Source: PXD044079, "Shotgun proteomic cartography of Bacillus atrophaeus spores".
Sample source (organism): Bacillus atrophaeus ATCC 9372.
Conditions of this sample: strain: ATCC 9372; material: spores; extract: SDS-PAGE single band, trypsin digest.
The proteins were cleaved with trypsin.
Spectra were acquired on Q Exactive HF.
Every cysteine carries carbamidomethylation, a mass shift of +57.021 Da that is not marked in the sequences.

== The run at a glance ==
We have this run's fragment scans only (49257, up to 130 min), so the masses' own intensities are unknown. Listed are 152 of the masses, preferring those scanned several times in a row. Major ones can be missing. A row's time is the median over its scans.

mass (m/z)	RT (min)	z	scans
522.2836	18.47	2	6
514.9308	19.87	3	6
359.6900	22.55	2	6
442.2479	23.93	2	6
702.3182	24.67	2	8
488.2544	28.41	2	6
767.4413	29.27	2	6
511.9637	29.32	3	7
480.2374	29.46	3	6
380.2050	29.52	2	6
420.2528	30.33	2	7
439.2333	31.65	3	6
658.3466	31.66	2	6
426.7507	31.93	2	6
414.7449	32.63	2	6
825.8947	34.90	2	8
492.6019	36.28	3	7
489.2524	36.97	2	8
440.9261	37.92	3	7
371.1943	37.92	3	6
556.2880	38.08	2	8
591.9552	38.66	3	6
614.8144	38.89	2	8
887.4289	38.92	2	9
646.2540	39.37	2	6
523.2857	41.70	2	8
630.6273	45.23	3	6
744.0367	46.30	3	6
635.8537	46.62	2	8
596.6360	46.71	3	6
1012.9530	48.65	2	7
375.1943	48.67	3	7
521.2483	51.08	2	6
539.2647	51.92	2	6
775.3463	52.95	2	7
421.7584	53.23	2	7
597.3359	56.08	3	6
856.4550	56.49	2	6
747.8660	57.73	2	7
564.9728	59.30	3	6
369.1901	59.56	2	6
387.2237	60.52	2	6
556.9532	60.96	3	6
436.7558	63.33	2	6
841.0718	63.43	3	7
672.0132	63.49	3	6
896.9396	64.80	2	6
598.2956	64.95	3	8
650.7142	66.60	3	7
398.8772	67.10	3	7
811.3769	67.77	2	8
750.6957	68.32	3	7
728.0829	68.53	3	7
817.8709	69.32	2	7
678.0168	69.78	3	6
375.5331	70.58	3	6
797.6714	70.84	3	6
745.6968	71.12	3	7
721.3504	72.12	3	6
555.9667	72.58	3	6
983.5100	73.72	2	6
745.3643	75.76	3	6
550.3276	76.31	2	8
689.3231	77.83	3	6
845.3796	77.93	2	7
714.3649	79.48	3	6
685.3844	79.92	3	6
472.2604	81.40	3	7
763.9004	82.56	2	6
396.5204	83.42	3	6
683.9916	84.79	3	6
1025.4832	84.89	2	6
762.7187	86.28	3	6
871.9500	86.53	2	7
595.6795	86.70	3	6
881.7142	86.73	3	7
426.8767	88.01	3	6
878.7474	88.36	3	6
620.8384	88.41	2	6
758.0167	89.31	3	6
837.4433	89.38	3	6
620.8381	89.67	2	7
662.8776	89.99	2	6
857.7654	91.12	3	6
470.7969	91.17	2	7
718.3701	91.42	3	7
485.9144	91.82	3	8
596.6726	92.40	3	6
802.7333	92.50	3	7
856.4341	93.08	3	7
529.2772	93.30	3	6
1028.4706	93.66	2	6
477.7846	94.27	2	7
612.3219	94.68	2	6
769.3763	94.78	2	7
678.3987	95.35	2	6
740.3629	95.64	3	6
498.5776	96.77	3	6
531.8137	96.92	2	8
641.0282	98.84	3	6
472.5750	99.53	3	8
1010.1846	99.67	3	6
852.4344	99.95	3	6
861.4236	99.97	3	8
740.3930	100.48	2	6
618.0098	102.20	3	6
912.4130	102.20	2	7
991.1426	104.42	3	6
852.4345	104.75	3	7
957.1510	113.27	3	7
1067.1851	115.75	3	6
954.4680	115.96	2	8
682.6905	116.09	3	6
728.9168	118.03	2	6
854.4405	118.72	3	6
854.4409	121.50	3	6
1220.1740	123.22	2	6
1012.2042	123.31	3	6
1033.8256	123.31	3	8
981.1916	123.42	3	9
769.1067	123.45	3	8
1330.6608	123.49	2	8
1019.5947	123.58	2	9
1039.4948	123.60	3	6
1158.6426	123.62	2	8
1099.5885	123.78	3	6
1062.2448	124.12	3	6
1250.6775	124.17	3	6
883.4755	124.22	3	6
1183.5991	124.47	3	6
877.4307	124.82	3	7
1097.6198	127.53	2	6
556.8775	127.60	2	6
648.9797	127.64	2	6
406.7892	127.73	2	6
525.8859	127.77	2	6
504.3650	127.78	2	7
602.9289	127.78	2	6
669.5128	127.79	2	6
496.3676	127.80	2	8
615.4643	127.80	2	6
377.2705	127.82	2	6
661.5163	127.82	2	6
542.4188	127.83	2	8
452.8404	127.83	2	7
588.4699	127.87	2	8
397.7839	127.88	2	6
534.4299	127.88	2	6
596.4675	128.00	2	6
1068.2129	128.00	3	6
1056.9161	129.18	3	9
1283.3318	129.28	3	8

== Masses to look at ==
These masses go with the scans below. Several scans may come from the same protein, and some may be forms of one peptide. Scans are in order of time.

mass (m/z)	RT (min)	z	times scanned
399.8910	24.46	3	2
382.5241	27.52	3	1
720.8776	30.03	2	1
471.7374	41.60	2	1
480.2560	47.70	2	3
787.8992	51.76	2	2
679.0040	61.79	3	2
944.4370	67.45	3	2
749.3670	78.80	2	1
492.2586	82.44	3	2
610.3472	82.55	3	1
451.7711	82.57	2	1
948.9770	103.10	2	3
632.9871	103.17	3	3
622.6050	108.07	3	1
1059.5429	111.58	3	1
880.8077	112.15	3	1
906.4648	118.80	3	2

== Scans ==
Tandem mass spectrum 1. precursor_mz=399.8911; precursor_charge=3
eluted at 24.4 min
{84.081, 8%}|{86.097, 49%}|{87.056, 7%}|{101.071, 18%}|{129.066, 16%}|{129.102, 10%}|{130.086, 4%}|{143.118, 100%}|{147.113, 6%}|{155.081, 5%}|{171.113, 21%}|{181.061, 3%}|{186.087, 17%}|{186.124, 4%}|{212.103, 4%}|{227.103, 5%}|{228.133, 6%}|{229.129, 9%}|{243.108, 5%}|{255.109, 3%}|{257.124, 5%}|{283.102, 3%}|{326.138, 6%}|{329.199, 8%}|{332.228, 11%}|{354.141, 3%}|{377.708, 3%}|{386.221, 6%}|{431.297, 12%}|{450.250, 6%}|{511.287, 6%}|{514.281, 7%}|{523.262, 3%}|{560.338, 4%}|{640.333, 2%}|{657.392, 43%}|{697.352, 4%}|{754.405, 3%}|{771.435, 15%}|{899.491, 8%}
Annotated peaks: 147.113 is y1; 332.228 is y3; 431.297 is y4; 560.338 is y5; 657.392 is y6; 329.199 is y6++; 771.435 is y7; 386.221 is y7++; 899.491 is y9; 450.250 is y9++; 514.281 is y11++; 171.113 is b2; 228.133 is b3; 129.102 is y1-H2O; 130.086 is y1-NH3; 754.405 is y7-NH3; 377.708 is y7-NH3++; 523.262 is b7-H2O; 143.118 is a2; 101.071 is int. GA-CO; 129.066 is int. GA; 186.087 is int. AN; 186.124 is int. GK; 212.103 is int. NP; 227.103 is int. PE; 243.108 is int. GAN; 257.124 is int. GAGA; 511.287 is int. PEVGK; 84.081 is immonium K-NH3; 86.097 is immonium L/I; 87.056 is immonium N
Peptide: GLGAGANPEVGKK
Match confidence: 99%
Protein: Cell division protein FtsZ (ftsZ, A0ABM5LVY4)

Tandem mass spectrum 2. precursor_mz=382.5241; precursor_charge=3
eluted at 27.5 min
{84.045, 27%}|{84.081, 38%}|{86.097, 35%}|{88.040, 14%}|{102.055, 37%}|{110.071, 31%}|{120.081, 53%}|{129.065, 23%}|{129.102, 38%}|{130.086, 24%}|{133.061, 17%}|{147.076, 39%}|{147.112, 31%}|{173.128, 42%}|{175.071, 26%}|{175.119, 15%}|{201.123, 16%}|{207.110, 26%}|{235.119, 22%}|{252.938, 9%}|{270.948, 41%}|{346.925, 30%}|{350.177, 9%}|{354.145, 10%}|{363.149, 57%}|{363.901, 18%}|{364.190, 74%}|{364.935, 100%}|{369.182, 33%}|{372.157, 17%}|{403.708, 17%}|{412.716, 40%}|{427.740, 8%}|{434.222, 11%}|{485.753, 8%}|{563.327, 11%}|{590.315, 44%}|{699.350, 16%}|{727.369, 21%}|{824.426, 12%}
Annotated peaks: 147.112 is y1; 434.222 is y4; 590.315 is y6; 727.369 is y7; 364.190 is y7++; 824.426 is y8; 412.716 is y8++; 175.071 is b2; 129.102 is y1-H2O; 130.086 is y1-NH3; 403.708 is y8-H2O++; 147.076 is a2; 84.045 is immonium E-H2O; 84.081 is immonium K-NH3; 102.055 is immonium E; 110.071 is immonium H; 120.081 is immonium F
Peptide: SSFPHGVASEK
Match confidence: 99%
Protein: Aminopeptidase (BATR1942_10545, A0ABM5LYU6)

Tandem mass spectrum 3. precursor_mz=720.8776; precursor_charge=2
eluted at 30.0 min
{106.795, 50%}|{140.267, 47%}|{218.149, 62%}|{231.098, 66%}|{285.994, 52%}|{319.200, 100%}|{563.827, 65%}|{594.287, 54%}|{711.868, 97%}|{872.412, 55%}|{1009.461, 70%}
Annotated peaks: 218.149 is y2; 319.200 is y3; 872.412 is b8; 1009.461 is b9; 711.868 is p-H2O++
Peptide: EADALTRDHITAK
Match confidence: 90%
Protein: Aminopeptidase (BATR1942_10545, A0ABM5LYU6)

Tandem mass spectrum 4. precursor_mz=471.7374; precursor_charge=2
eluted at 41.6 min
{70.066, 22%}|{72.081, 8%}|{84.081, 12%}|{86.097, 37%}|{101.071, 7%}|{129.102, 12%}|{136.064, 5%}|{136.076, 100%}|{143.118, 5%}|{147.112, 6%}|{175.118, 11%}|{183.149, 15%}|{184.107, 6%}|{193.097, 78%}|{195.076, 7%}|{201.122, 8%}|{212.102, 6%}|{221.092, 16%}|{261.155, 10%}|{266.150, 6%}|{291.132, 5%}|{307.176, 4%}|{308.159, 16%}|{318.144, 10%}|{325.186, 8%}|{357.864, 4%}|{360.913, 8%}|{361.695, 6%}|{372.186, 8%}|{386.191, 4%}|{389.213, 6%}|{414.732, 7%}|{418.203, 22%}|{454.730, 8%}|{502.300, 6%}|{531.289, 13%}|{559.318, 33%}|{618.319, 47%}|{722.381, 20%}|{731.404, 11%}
Annotated peaks: 147.112 is y1; 261.155 is y2; 389.213 is y3; 502.300 is y4; 559.318 is y5; 722.381 is y6; 361.695 is y6++; 221.092 is b2; 129.102 is y1-H2O; 372.186 is y3-NH3; 193.097 is a2; 84.081 is immonium K-NH3; 86.097 is immonium L/I; 101.071 is immonium Q; 136.076 is immonium Y
Peptide: GYYGLQNK
Match confidence: 99%
Protein: Methyltransferase (BATR1942_17120, A0ABM5M2P1)
Apparently also in the isolation window: NPISINER (2+, m/z 471.75): 175.118 is y1; 212.102 is b2; 325.186 is b3; 418.203 is y3; 531.289 is y4; 618.319 is y5; 731.404 is y6

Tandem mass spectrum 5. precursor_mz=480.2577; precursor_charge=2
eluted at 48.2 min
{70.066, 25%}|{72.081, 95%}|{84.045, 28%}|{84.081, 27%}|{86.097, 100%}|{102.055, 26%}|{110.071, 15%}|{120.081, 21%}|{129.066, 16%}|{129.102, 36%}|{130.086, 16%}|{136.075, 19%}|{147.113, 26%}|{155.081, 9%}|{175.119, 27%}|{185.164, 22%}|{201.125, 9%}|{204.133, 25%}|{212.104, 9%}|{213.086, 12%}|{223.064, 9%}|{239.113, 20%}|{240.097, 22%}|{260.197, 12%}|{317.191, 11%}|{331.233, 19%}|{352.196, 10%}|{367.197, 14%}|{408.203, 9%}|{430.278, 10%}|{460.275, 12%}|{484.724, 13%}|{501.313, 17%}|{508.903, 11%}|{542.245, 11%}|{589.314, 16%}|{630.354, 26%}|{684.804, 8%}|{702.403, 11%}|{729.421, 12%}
Annotated peaks: 147.113 is y1; 260.197 is y2; 331.233 is y3; 460.275 is y4; 589.314 is y5; 702.403 is y6; 129.102 is y1-H2O; 130.086 is y1-NH3; 240.097 is b2-H2O; 102.055 is a1; 84.045 is immonium E-H2O; 84.081 is immonium K-NH3; 86.097 is immonium L/I
Peptide: EQIEEALK
Match confidence: 99%
Protein: Cell division protein FtsZ (ftsZ, A0ABM5LVY4)

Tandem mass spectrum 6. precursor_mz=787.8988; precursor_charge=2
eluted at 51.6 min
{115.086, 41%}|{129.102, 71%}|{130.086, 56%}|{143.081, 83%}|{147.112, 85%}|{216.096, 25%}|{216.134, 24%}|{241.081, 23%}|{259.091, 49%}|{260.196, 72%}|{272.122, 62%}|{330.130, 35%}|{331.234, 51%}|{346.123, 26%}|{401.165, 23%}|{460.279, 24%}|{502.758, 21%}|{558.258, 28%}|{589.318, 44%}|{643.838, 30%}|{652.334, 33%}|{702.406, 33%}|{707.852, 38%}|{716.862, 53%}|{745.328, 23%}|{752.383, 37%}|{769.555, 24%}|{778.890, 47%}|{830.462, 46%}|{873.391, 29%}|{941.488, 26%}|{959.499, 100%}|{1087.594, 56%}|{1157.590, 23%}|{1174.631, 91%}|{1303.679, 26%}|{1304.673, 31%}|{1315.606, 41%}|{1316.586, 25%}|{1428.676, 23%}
Relative to scan 5, the neutral mass is about 615.28 Da heavier. The peaks in common include that scan's y1, y2, y3, y4, y5 and y6.
Annotated peaks: 147.112 is y1; 260.196 is y2; 331.234 is y3; 460.279 is y4; 589.318 is y5; 702.406 is y6; 830.462 is y7; 959.499 is y8; 1087.594 is y9; 1174.631 is y10; 1303.679 is y11; 652.334 is y11++; 716.862 is y12++; 752.383 is y13++; 143.081 is b2; 272.122 is b3; 401.165 is b4; 745.328 is b7; 873.391 is b8; 558.258 is b10++; 1315.606 is b12; 1428.676 is b13; 129.102 is y1-H2O; 130.086 is y1-NH3; 941.488 is y8-H2O; 1157.590 is y10-NH3; 643.838 is y11-NH3++; 707.852 is y12-H2O++; 115.086 is a2; 778.890 is p-H2O++; 216.134 is int. SK; 241.081 is int. EE-H2O; 259.091 is int. EE; 330.130 is int. AEE; 346.123 is int. EES; 1304.673 is y11 isotope
Peptide: AAEESKEQIEEALK
Match confidence: 99%
Protein: Cell division protein FtsZ (ftsZ, A0ABM5LVY4)

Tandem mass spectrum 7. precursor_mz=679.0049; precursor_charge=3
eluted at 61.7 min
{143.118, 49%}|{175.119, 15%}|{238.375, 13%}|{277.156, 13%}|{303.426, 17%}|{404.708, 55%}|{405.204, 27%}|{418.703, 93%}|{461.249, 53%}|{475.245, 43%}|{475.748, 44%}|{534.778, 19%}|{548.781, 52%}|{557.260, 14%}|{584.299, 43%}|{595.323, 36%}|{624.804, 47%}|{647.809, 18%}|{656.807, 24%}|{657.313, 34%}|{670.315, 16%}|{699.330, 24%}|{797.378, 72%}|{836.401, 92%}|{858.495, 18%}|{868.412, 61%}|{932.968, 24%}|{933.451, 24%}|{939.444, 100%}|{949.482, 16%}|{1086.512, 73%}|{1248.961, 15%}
Annotated peaks: 175.119 is y1; 595.323 is y5; 797.378 is y7; 868.412 is y8; 939.444 is y9; 1086.512 is y10; 699.330 is b6; 836.401 is b7; 418.703 is b7++; 949.482 is b8; 475.245 is b8++; 548.781 is b9++; 584.299 is b10++; 143.118 is a2; 475.748 is b8++ isotope
Peptide: AVQERDHLFAASDTTAFR
Match confidence: 99%
Protein: Methyltransferase (BATR1942_17120, A0ABM5M2P1)

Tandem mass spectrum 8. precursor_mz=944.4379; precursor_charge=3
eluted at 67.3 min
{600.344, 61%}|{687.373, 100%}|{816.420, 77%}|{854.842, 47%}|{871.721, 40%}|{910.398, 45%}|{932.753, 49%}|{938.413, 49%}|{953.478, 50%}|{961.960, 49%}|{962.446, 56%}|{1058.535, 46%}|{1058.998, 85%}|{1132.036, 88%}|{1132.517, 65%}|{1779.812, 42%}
Annotated peaks: 600.344 is y6; 687.373 is y7; 816.420 is y8; 953.478 is y9; 1132.036 is y22++
Peptide: GYGQYFGHSTGHGLGMEVHESPGLSAR
Match confidence: 60%
Protein: Aminopeptidase (BATR1942_10545, A0ABM5LYU6), if the peptide is right

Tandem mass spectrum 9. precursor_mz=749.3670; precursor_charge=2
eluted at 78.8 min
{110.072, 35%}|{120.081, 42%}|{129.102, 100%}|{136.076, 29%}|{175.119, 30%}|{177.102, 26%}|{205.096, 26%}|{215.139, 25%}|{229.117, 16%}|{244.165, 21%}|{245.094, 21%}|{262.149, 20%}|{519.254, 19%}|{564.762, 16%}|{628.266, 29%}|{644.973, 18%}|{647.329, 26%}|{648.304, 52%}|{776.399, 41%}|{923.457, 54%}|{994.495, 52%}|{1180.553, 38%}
Annotated peaks: 175.119 is y1; 519.254 is y4; 648.304 is y5; 776.399 is y6; 923.457 is y7; 994.495 is y8; 1180.553 is y10; 647.329 is y11++; 205.096 is b2; 177.102 is a2; 229.117 is int. ID; 120.081 is immonium F
Peptide: GFIDAAFKETNER
Match confidence: 99%
Protein: Methyltransferase (BATR1942_17120, A0ABM5M2P1)

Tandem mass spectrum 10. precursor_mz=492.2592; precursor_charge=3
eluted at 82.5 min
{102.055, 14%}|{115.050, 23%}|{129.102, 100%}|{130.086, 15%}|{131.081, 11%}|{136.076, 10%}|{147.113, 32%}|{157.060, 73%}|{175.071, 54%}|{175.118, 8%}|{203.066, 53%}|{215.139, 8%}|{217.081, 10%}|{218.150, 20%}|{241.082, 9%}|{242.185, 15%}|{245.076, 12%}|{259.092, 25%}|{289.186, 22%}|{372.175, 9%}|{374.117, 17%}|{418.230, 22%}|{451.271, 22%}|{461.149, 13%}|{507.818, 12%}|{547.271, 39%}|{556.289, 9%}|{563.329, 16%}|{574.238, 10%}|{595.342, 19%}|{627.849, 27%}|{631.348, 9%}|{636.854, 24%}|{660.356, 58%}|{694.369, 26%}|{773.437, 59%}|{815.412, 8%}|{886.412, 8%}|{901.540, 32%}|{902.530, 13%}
Annotated peaks: 147.113 is y1; 218.150 is y2; 289.186 is y3; 418.230 is y4; 547.271 is y5; 660.356 is y6; 773.437 is y7; 901.540 is y8; 451.271 is y8++; 507.818 is y9++; 636.854 is y11++; 694.369 is y12++; 203.066 is b2; 461.149 is b4; 574.238 is b5; 815.412 is b7; 129.102 is y1-H2O; 130.086 is y1-NH3; 563.329 is y10-H2O++; 627.849 is y11-H2O++; 175.071 is a2; 217.081 is int. DE-CO; 241.082 is int. EE-H2O; 242.185 is int. IK; 245.076 is int. DE; 259.092 is int. EE; 372.175 is int. EEI; 374.117 is int. DEE; 102.055 is immonium E
Peptide: SDEEIKILEEAAK
Match confidence: 99%
Protein: Aminopeptidase (BATR1942_10545, A0ABM5LYU6)

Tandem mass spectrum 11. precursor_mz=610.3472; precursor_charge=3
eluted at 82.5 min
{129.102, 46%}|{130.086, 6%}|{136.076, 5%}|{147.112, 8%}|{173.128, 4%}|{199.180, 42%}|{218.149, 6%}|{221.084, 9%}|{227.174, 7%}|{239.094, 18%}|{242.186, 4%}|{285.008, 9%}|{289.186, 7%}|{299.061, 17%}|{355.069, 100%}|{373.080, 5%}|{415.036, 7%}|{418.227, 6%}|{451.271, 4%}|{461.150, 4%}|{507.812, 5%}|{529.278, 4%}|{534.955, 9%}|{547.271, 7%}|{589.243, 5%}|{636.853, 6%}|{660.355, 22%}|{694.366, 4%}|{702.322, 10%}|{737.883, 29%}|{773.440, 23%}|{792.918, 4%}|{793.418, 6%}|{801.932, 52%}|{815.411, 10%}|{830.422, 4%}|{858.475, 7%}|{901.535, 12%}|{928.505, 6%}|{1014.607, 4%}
Against scan 10, this peptide measures about 354.26 Da heavier. Recurring here: scan 10's y5, y6, y7, y8, y8++, y9++, y11++ and y12++. Moved by the same mass: that scan's b4 to 815.411 (b7 here), b5 to 928.505 (b8 here).
Annotated peaks: 147.112 is y1; 218.149 is y2; 289.186 is y3; 418.227 is y4; 547.271 is y5; 660.355 is y6; 773.440 is y7; 901.535 is y8; 451.271 is y8++; 1014.607 is y9; 507.812 is y9++; 636.853 is y11++; 694.366 is y12++; 737.883 is y13++; 801.932 is y14++; 534.955 is y14+++; 858.475 is y15++; 227.174 is b2; 815.411 is b7; 928.505 is b8; 129.102 is y1-H2O; 130.086 is y1-NH3; 792.918 is y14-H2O++; 793.418 is y14-NH3++; 199.180 is a2; 242.186 is int. IK; 461.150 is int. SDEE
Peptide: LIKSDEEIKILEEAAK
Match confidence: 99%
Protein: Aminopeptidase (BATR1942_10545, A0ABM5LYU6)

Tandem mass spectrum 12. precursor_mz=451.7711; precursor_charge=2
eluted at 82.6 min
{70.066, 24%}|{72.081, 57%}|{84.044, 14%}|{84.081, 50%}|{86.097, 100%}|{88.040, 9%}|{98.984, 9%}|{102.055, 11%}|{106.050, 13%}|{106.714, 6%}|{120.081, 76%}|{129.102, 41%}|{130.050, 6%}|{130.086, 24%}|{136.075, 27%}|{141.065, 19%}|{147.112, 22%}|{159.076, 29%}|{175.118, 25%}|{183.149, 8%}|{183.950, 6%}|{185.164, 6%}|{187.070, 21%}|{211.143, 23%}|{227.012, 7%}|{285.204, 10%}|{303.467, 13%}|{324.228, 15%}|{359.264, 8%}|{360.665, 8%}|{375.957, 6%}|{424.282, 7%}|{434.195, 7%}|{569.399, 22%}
Annotated peaks: 147.112 is y1; 359.264 is y3; 569.399 is y5; 285.204 is y5++; 187.070 is b2; 129.102 is y1-H2O; 130.086 is y1-NH3; 159.076 is a2; 183.149 is int. PI-CO; 211.143 is int. PI; 324.228 is int. PII; 70.066 is immonium P; 72.081 is immonium V; 84.044 is immonium E-H2O; 84.081 is immonium K-NH3; 86.097 is immonium L/I; 102.055 is immonium E; 120.081 is immonium F
Peptide: GEFPIIVK
Match confidence: 85%
Protein: Methyltransferase (BATR1942_17120, A0ABM5M2P1)

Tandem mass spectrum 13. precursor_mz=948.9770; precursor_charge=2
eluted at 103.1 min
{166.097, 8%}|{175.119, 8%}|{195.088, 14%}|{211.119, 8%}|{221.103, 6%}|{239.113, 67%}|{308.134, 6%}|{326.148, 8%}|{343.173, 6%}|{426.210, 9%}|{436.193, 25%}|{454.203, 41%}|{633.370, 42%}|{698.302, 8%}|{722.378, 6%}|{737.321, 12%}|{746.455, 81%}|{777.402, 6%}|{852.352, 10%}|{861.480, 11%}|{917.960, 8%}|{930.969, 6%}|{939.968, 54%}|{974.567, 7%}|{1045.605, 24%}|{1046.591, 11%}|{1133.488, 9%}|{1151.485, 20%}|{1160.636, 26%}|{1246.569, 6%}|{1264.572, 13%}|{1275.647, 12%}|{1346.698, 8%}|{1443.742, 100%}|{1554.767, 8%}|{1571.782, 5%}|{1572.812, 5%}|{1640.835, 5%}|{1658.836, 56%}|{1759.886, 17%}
Annotated peaks: 175.119 is y1; 633.370 is y5; 746.455 is y6; 861.480 is y7; 974.567 is y8; 1045.605 is y9; 1160.636 is y10; 1275.647 is y11; 1346.698 is y12; 1443.742 is y13; 722.378 is y13++; 1658.836 is y15; 1759.886 is y16; 239.113 is b2; 326.148 is b3; 454.203 is b4; 737.321 is b7; 852.352 is b8; 1151.485 is b11; 1264.572 is b12; 1554.767 is y14-NH3; 777.402 is y14-H2O++; 1640.835 is y15-H2O; 221.103 is b2-H2O; 308.134 is b3-H2O; 436.193 is b4-H2O; 1133.488 is b11-H2O; 1246.569 is b12-H2O; 211.119 is a2; 426.210 is a4; 939.968 is p-H2O++
Peptide: HTSQPADDALDIPTFLR
Match confidence: 99%
Protein: Cell division protein FtsZ (ftsZ, A0ABM5LVY4)

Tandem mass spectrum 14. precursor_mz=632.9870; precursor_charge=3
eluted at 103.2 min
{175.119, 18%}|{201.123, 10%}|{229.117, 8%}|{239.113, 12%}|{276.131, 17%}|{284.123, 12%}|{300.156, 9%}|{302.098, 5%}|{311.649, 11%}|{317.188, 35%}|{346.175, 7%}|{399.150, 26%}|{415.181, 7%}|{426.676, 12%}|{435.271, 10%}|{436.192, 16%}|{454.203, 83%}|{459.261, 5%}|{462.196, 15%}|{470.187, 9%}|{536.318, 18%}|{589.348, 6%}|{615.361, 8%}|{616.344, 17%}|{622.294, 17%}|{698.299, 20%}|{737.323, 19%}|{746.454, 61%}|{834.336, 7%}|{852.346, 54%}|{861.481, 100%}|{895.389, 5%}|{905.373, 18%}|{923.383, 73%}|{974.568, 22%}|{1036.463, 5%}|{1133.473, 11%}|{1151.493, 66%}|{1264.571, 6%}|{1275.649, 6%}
The same neutral mass as scan 13, at another charge and at about the same time. The peaks in common include that scan's b8, b11, b12, y1, y6, y7, y8 and y11.
Annotated peaks: 175.119 is y1; 435.271 is y3; 536.318 is y4; 317.188 is y5++; 746.454 is y6; 861.481 is y7; 974.568 is y8; 1275.649 is y11; 239.113 is b2; 454.203 is b4; 276.131 is b5++; 622.294 is b6; 311.649 is b6++; 737.323 is b7; 852.346 is b8; 426.676 is b8++; 923.383 is b9; 462.196 is b9++; 1036.463 is b10; 1151.493 is b11; 1264.571 is b12; 615.361 is y5-H2O; 616.344 is y5-NH3; 436.192 is b4-H2O; 834.336 is b8-H2O; 905.373 is b9-H2O; 1133.473 is b11-H2O; 895.389 is a9; 201.123 is int. LD-CO; 229.117 is int. LD; 284.123 is int. PAD; 300.156 is int. DAL; 302.098 is int. ADD; 346.175 is int. PTF; 399.150 is int. PADD; 415.181 is int. DDAL; 459.261 is int. IPTF; 470.187 is int. PADDA
Peptide: HTSQPADDALDIPTFLR
Match confidence: 99%
Protein: Cell division protein FtsZ (ftsZ, A0ABM5LVY4)

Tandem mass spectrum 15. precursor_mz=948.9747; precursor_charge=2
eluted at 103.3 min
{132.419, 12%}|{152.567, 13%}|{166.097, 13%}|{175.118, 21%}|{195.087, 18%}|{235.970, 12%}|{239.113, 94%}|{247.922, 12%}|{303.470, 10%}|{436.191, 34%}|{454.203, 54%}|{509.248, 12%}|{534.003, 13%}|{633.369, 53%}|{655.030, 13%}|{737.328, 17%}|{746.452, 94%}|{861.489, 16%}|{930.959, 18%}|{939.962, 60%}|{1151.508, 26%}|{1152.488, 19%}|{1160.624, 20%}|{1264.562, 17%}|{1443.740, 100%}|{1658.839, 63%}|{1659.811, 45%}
The same neutral mass as scan 14, in a different charge state and at about the same time. The peaks in common include scan 14's b2, b4, b7, b12, y1, y6 and y7.
Annotated peaks: 175.118 is y1; 633.369 is y5; 746.452 is y6; 861.489 is y7; 1160.624 is y10; 1443.740 is y13; 1658.839 is y15; 239.113 is b2; 454.203 is b4; 737.328 is b7; 1264.562 is b12; 436.191 is b4-H2O; 939.962 is p-H2O++
Peptide: HTSQPADDALDIPTFLR
Match confidence: 90%
Protein: Cell division protein FtsZ (ftsZ, A0ABM5LVY4)

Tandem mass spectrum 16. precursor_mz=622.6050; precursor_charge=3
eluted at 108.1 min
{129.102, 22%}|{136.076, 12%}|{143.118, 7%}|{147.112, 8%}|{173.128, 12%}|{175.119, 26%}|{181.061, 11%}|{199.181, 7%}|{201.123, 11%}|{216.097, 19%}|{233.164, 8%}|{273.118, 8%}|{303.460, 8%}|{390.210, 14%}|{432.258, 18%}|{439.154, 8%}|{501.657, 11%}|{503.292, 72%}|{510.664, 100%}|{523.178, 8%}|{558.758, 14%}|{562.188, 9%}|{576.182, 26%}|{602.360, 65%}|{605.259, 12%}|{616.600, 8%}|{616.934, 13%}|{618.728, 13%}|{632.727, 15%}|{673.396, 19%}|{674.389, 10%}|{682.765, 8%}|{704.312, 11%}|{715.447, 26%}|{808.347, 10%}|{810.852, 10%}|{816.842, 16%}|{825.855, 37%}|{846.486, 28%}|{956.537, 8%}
Annotated peaks: 175.119 is y1; 432.258 is y4; 503.292 is y5; 602.360 is y6; 715.447 is y7; 846.486 is y8; 704.312 is y13++; 825.855 is y16++; 216.097 is b2; 273.118 is b3; 816.842 is y16-H2O++; 616.600 is p-H2O+++; 616.934 is p-NH3+++
Peptide: SQGADSSSFDMIVASGLR, carrying a calcium ion in place of two protons (+37.947 Da) at an undetermined site
Match confidence: 90%
Protein: Aminopeptidase (BATR1942_10545, A0ABM5LYU6)

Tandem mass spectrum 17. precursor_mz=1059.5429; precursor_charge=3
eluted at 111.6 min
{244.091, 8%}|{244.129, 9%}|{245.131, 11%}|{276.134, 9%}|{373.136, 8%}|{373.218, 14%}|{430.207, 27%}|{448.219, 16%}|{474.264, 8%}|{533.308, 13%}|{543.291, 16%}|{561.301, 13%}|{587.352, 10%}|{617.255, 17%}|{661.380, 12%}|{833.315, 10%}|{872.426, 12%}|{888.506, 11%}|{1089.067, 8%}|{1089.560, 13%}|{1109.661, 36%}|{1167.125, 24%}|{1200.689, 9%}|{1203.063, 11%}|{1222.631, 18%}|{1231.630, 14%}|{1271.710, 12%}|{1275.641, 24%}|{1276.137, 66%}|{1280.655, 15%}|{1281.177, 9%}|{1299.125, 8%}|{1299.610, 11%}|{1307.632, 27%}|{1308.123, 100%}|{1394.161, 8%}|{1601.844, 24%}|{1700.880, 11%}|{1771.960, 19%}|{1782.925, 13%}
Annotated peaks: 661.380 is y6; 888.506 is y8; 1200.689 is y11; 1271.710 is y12; 1601.844 is y15; 1700.880 is y16; 1771.960 is y17; 1089.067 is y20++; 1167.125 is y22++; 1280.655 is y24++; 245.131 is b2; 617.255 is b5; 1222.631 is y23-NH3++; 373.136 is int. ENE; 1089.560 is y20++ isotope
Peptide: MIENEVQGVEYIAVNTDAQALNLSKAEVK
Match confidence: 90%
Protein: Cell division protein FtsZ (ftsZ, A0ABM5LVY4)

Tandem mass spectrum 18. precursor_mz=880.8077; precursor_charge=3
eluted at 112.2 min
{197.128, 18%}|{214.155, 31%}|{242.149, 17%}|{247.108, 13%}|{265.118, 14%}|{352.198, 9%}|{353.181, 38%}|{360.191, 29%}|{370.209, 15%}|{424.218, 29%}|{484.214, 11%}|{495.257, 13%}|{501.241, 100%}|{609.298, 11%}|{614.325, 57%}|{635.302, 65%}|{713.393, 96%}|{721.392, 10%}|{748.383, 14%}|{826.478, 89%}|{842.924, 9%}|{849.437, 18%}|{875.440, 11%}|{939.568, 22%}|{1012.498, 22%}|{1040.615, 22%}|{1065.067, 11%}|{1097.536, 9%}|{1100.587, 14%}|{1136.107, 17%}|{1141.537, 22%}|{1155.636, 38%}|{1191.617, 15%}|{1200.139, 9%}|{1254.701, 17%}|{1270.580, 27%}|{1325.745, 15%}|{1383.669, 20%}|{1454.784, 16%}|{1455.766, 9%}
Annotated peaks: 501.241 is y4; 614.325 is y5; 713.393 is y6; 826.478 is y7; 939.568 is y8; 1040.615 is y9; 1155.636 is y10; 1254.701 is y11; 1325.745 is y12; 1454.784 is y13; 1065.067 is y20++; 1100.587 is y21++; 1136.107 is y22++; 1200.139 is y23++; 242.149 is b2; 370.209 is b3; 484.214 is y4-NH3; 1191.617 is y23-NH3++; 352.198 is b3-H2O; 353.181 is b3-NH3; 424.218 is b4-NH3; 495.257 is b5-NH3; 609.298 is b7-NH3; 721.392 is b8-H2O; 214.155 is a2
Peptide: QLQAAGGITSMKEAVDTLIVIPNDR
Match confidence: 99%
Protein: Cell division protein FtsZ (ftsZ, A0ABM5LVY4)

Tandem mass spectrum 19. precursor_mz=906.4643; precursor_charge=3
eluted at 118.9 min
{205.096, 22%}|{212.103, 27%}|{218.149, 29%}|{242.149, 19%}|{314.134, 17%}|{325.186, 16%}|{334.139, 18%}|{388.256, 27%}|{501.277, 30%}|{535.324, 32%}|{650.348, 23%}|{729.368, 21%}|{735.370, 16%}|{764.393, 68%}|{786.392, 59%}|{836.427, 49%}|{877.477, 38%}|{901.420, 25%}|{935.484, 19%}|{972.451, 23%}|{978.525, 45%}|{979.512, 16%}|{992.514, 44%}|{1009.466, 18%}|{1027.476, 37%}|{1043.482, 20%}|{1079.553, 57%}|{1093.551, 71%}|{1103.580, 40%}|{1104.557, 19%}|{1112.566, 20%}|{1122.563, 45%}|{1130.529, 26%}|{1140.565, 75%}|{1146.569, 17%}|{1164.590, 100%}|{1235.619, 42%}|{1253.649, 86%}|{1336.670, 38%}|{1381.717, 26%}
Annotated peaks: 218.149 is y2; 388.256 is y4; 535.324 is y5; 650.348 is y6; 764.393 is y7; 877.477 is y8; 978.525 is y9; 1093.551 is y10; 1164.590 is y11; 1235.619 is y12; 1336.670 is y13; 1079.553 is y21++; 205.096 is b2; 334.139 is b3; 1027.476 is b10; 1140.565 is b11; 1253.649 is b12; 1381.717 is b13; 1146.569 is y11-H2O; 1009.466 is b10-H2O; 1122.563 is b11-H2O; 1112.566 is a11; 242.149 is int. IQ
Peptide: GFEIIEHGGSLIQTAADTINDFGIAK
Match confidence: 99%
Protein: Aminopeptidase (BATR1942_10545, A0ABM5LYU6)

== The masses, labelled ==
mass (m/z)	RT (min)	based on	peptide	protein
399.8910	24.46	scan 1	GLGAGANPEVGKK	ftsZ
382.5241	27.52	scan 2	SSFPHGVASEK	Aminopeptidase (A0ABM5LYU6)
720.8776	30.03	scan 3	EADALTRDHITAK	Aminopeptidase (A0ABM5LYU6)
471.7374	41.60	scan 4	GYYGLQNK	Methyltransferase (A0ABM5M2P1)
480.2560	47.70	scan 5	EQIEEALK	ftsZ
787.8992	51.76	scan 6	AAEESKEQIEEALK	ftsZ
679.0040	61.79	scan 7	AVQERDHLFAASDTTAFR	Methyltransferase (A0ABM5M2P1)
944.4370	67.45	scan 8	GYGQYFGHSTGHGLGMEVHESPGLSAR (uncertain)	Aminopeptidase (A0ABM5LYU6), if the peptide is right
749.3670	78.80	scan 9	GFIDAAFKETNER	Methyltransferase (A0ABM5M2P1)
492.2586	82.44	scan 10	SDEEIKILEEAAK	Aminopeptidase (A0ABM5LYU6)
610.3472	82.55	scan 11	LIKSDEEIKILEEAAK	Aminopeptidase (A0ABM5LYU6)
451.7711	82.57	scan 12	GEFPIIVK	Methyltransferase (A0ABM5M2P1)
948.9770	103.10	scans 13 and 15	HTSQPADDALDIPTFLR	ftsZ
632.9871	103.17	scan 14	HTSQPADDALDIPTFLR	ftsZ
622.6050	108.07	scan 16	SQGADSSSFDMIVASGLR with a calcium ion in place of two protons (+37.947 Da); the site is not settled	Aminopeptidase (A0ABM5LYU6)
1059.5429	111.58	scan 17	MIENEVQGVEYIAVNTDAQALNLSKAEVK	ftsZ
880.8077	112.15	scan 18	QLQAAGGITSMKEAVDTLIVIPNDR	ftsZ
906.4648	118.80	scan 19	GFEIIEHGGSLIQTAADTINDFGIAK	Aminopeptidase (A0ABM5LYU6)

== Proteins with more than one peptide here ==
- Scans 1, 5, 6, 13, 14, 15, 17 and 18: 6 peptides of Cell division protein FtsZ (ftsZ, A0ABM5LVY4). These scans cover residues 30-58, 68-94, 144-168 and 359-375 of its 381 residues.
- Scans 2, 3, 10, 11, 16 and 19: 6 peptides of Aminopeptidase (BATR1942_10545, A0ABM5LYU6). These scans cover residues 64-89, 126-141, 173-201 and 263-275 of its 353 residues. Scan 8 may belong here too.
- Scans 4, 7, 9 and 12: 4 peptides of Methyltransferase (BATR1942_17120, A0ABM5M2P1). These scans cover residues 52-59, 85-102, 177-184 and 350-362 of its 395 residues.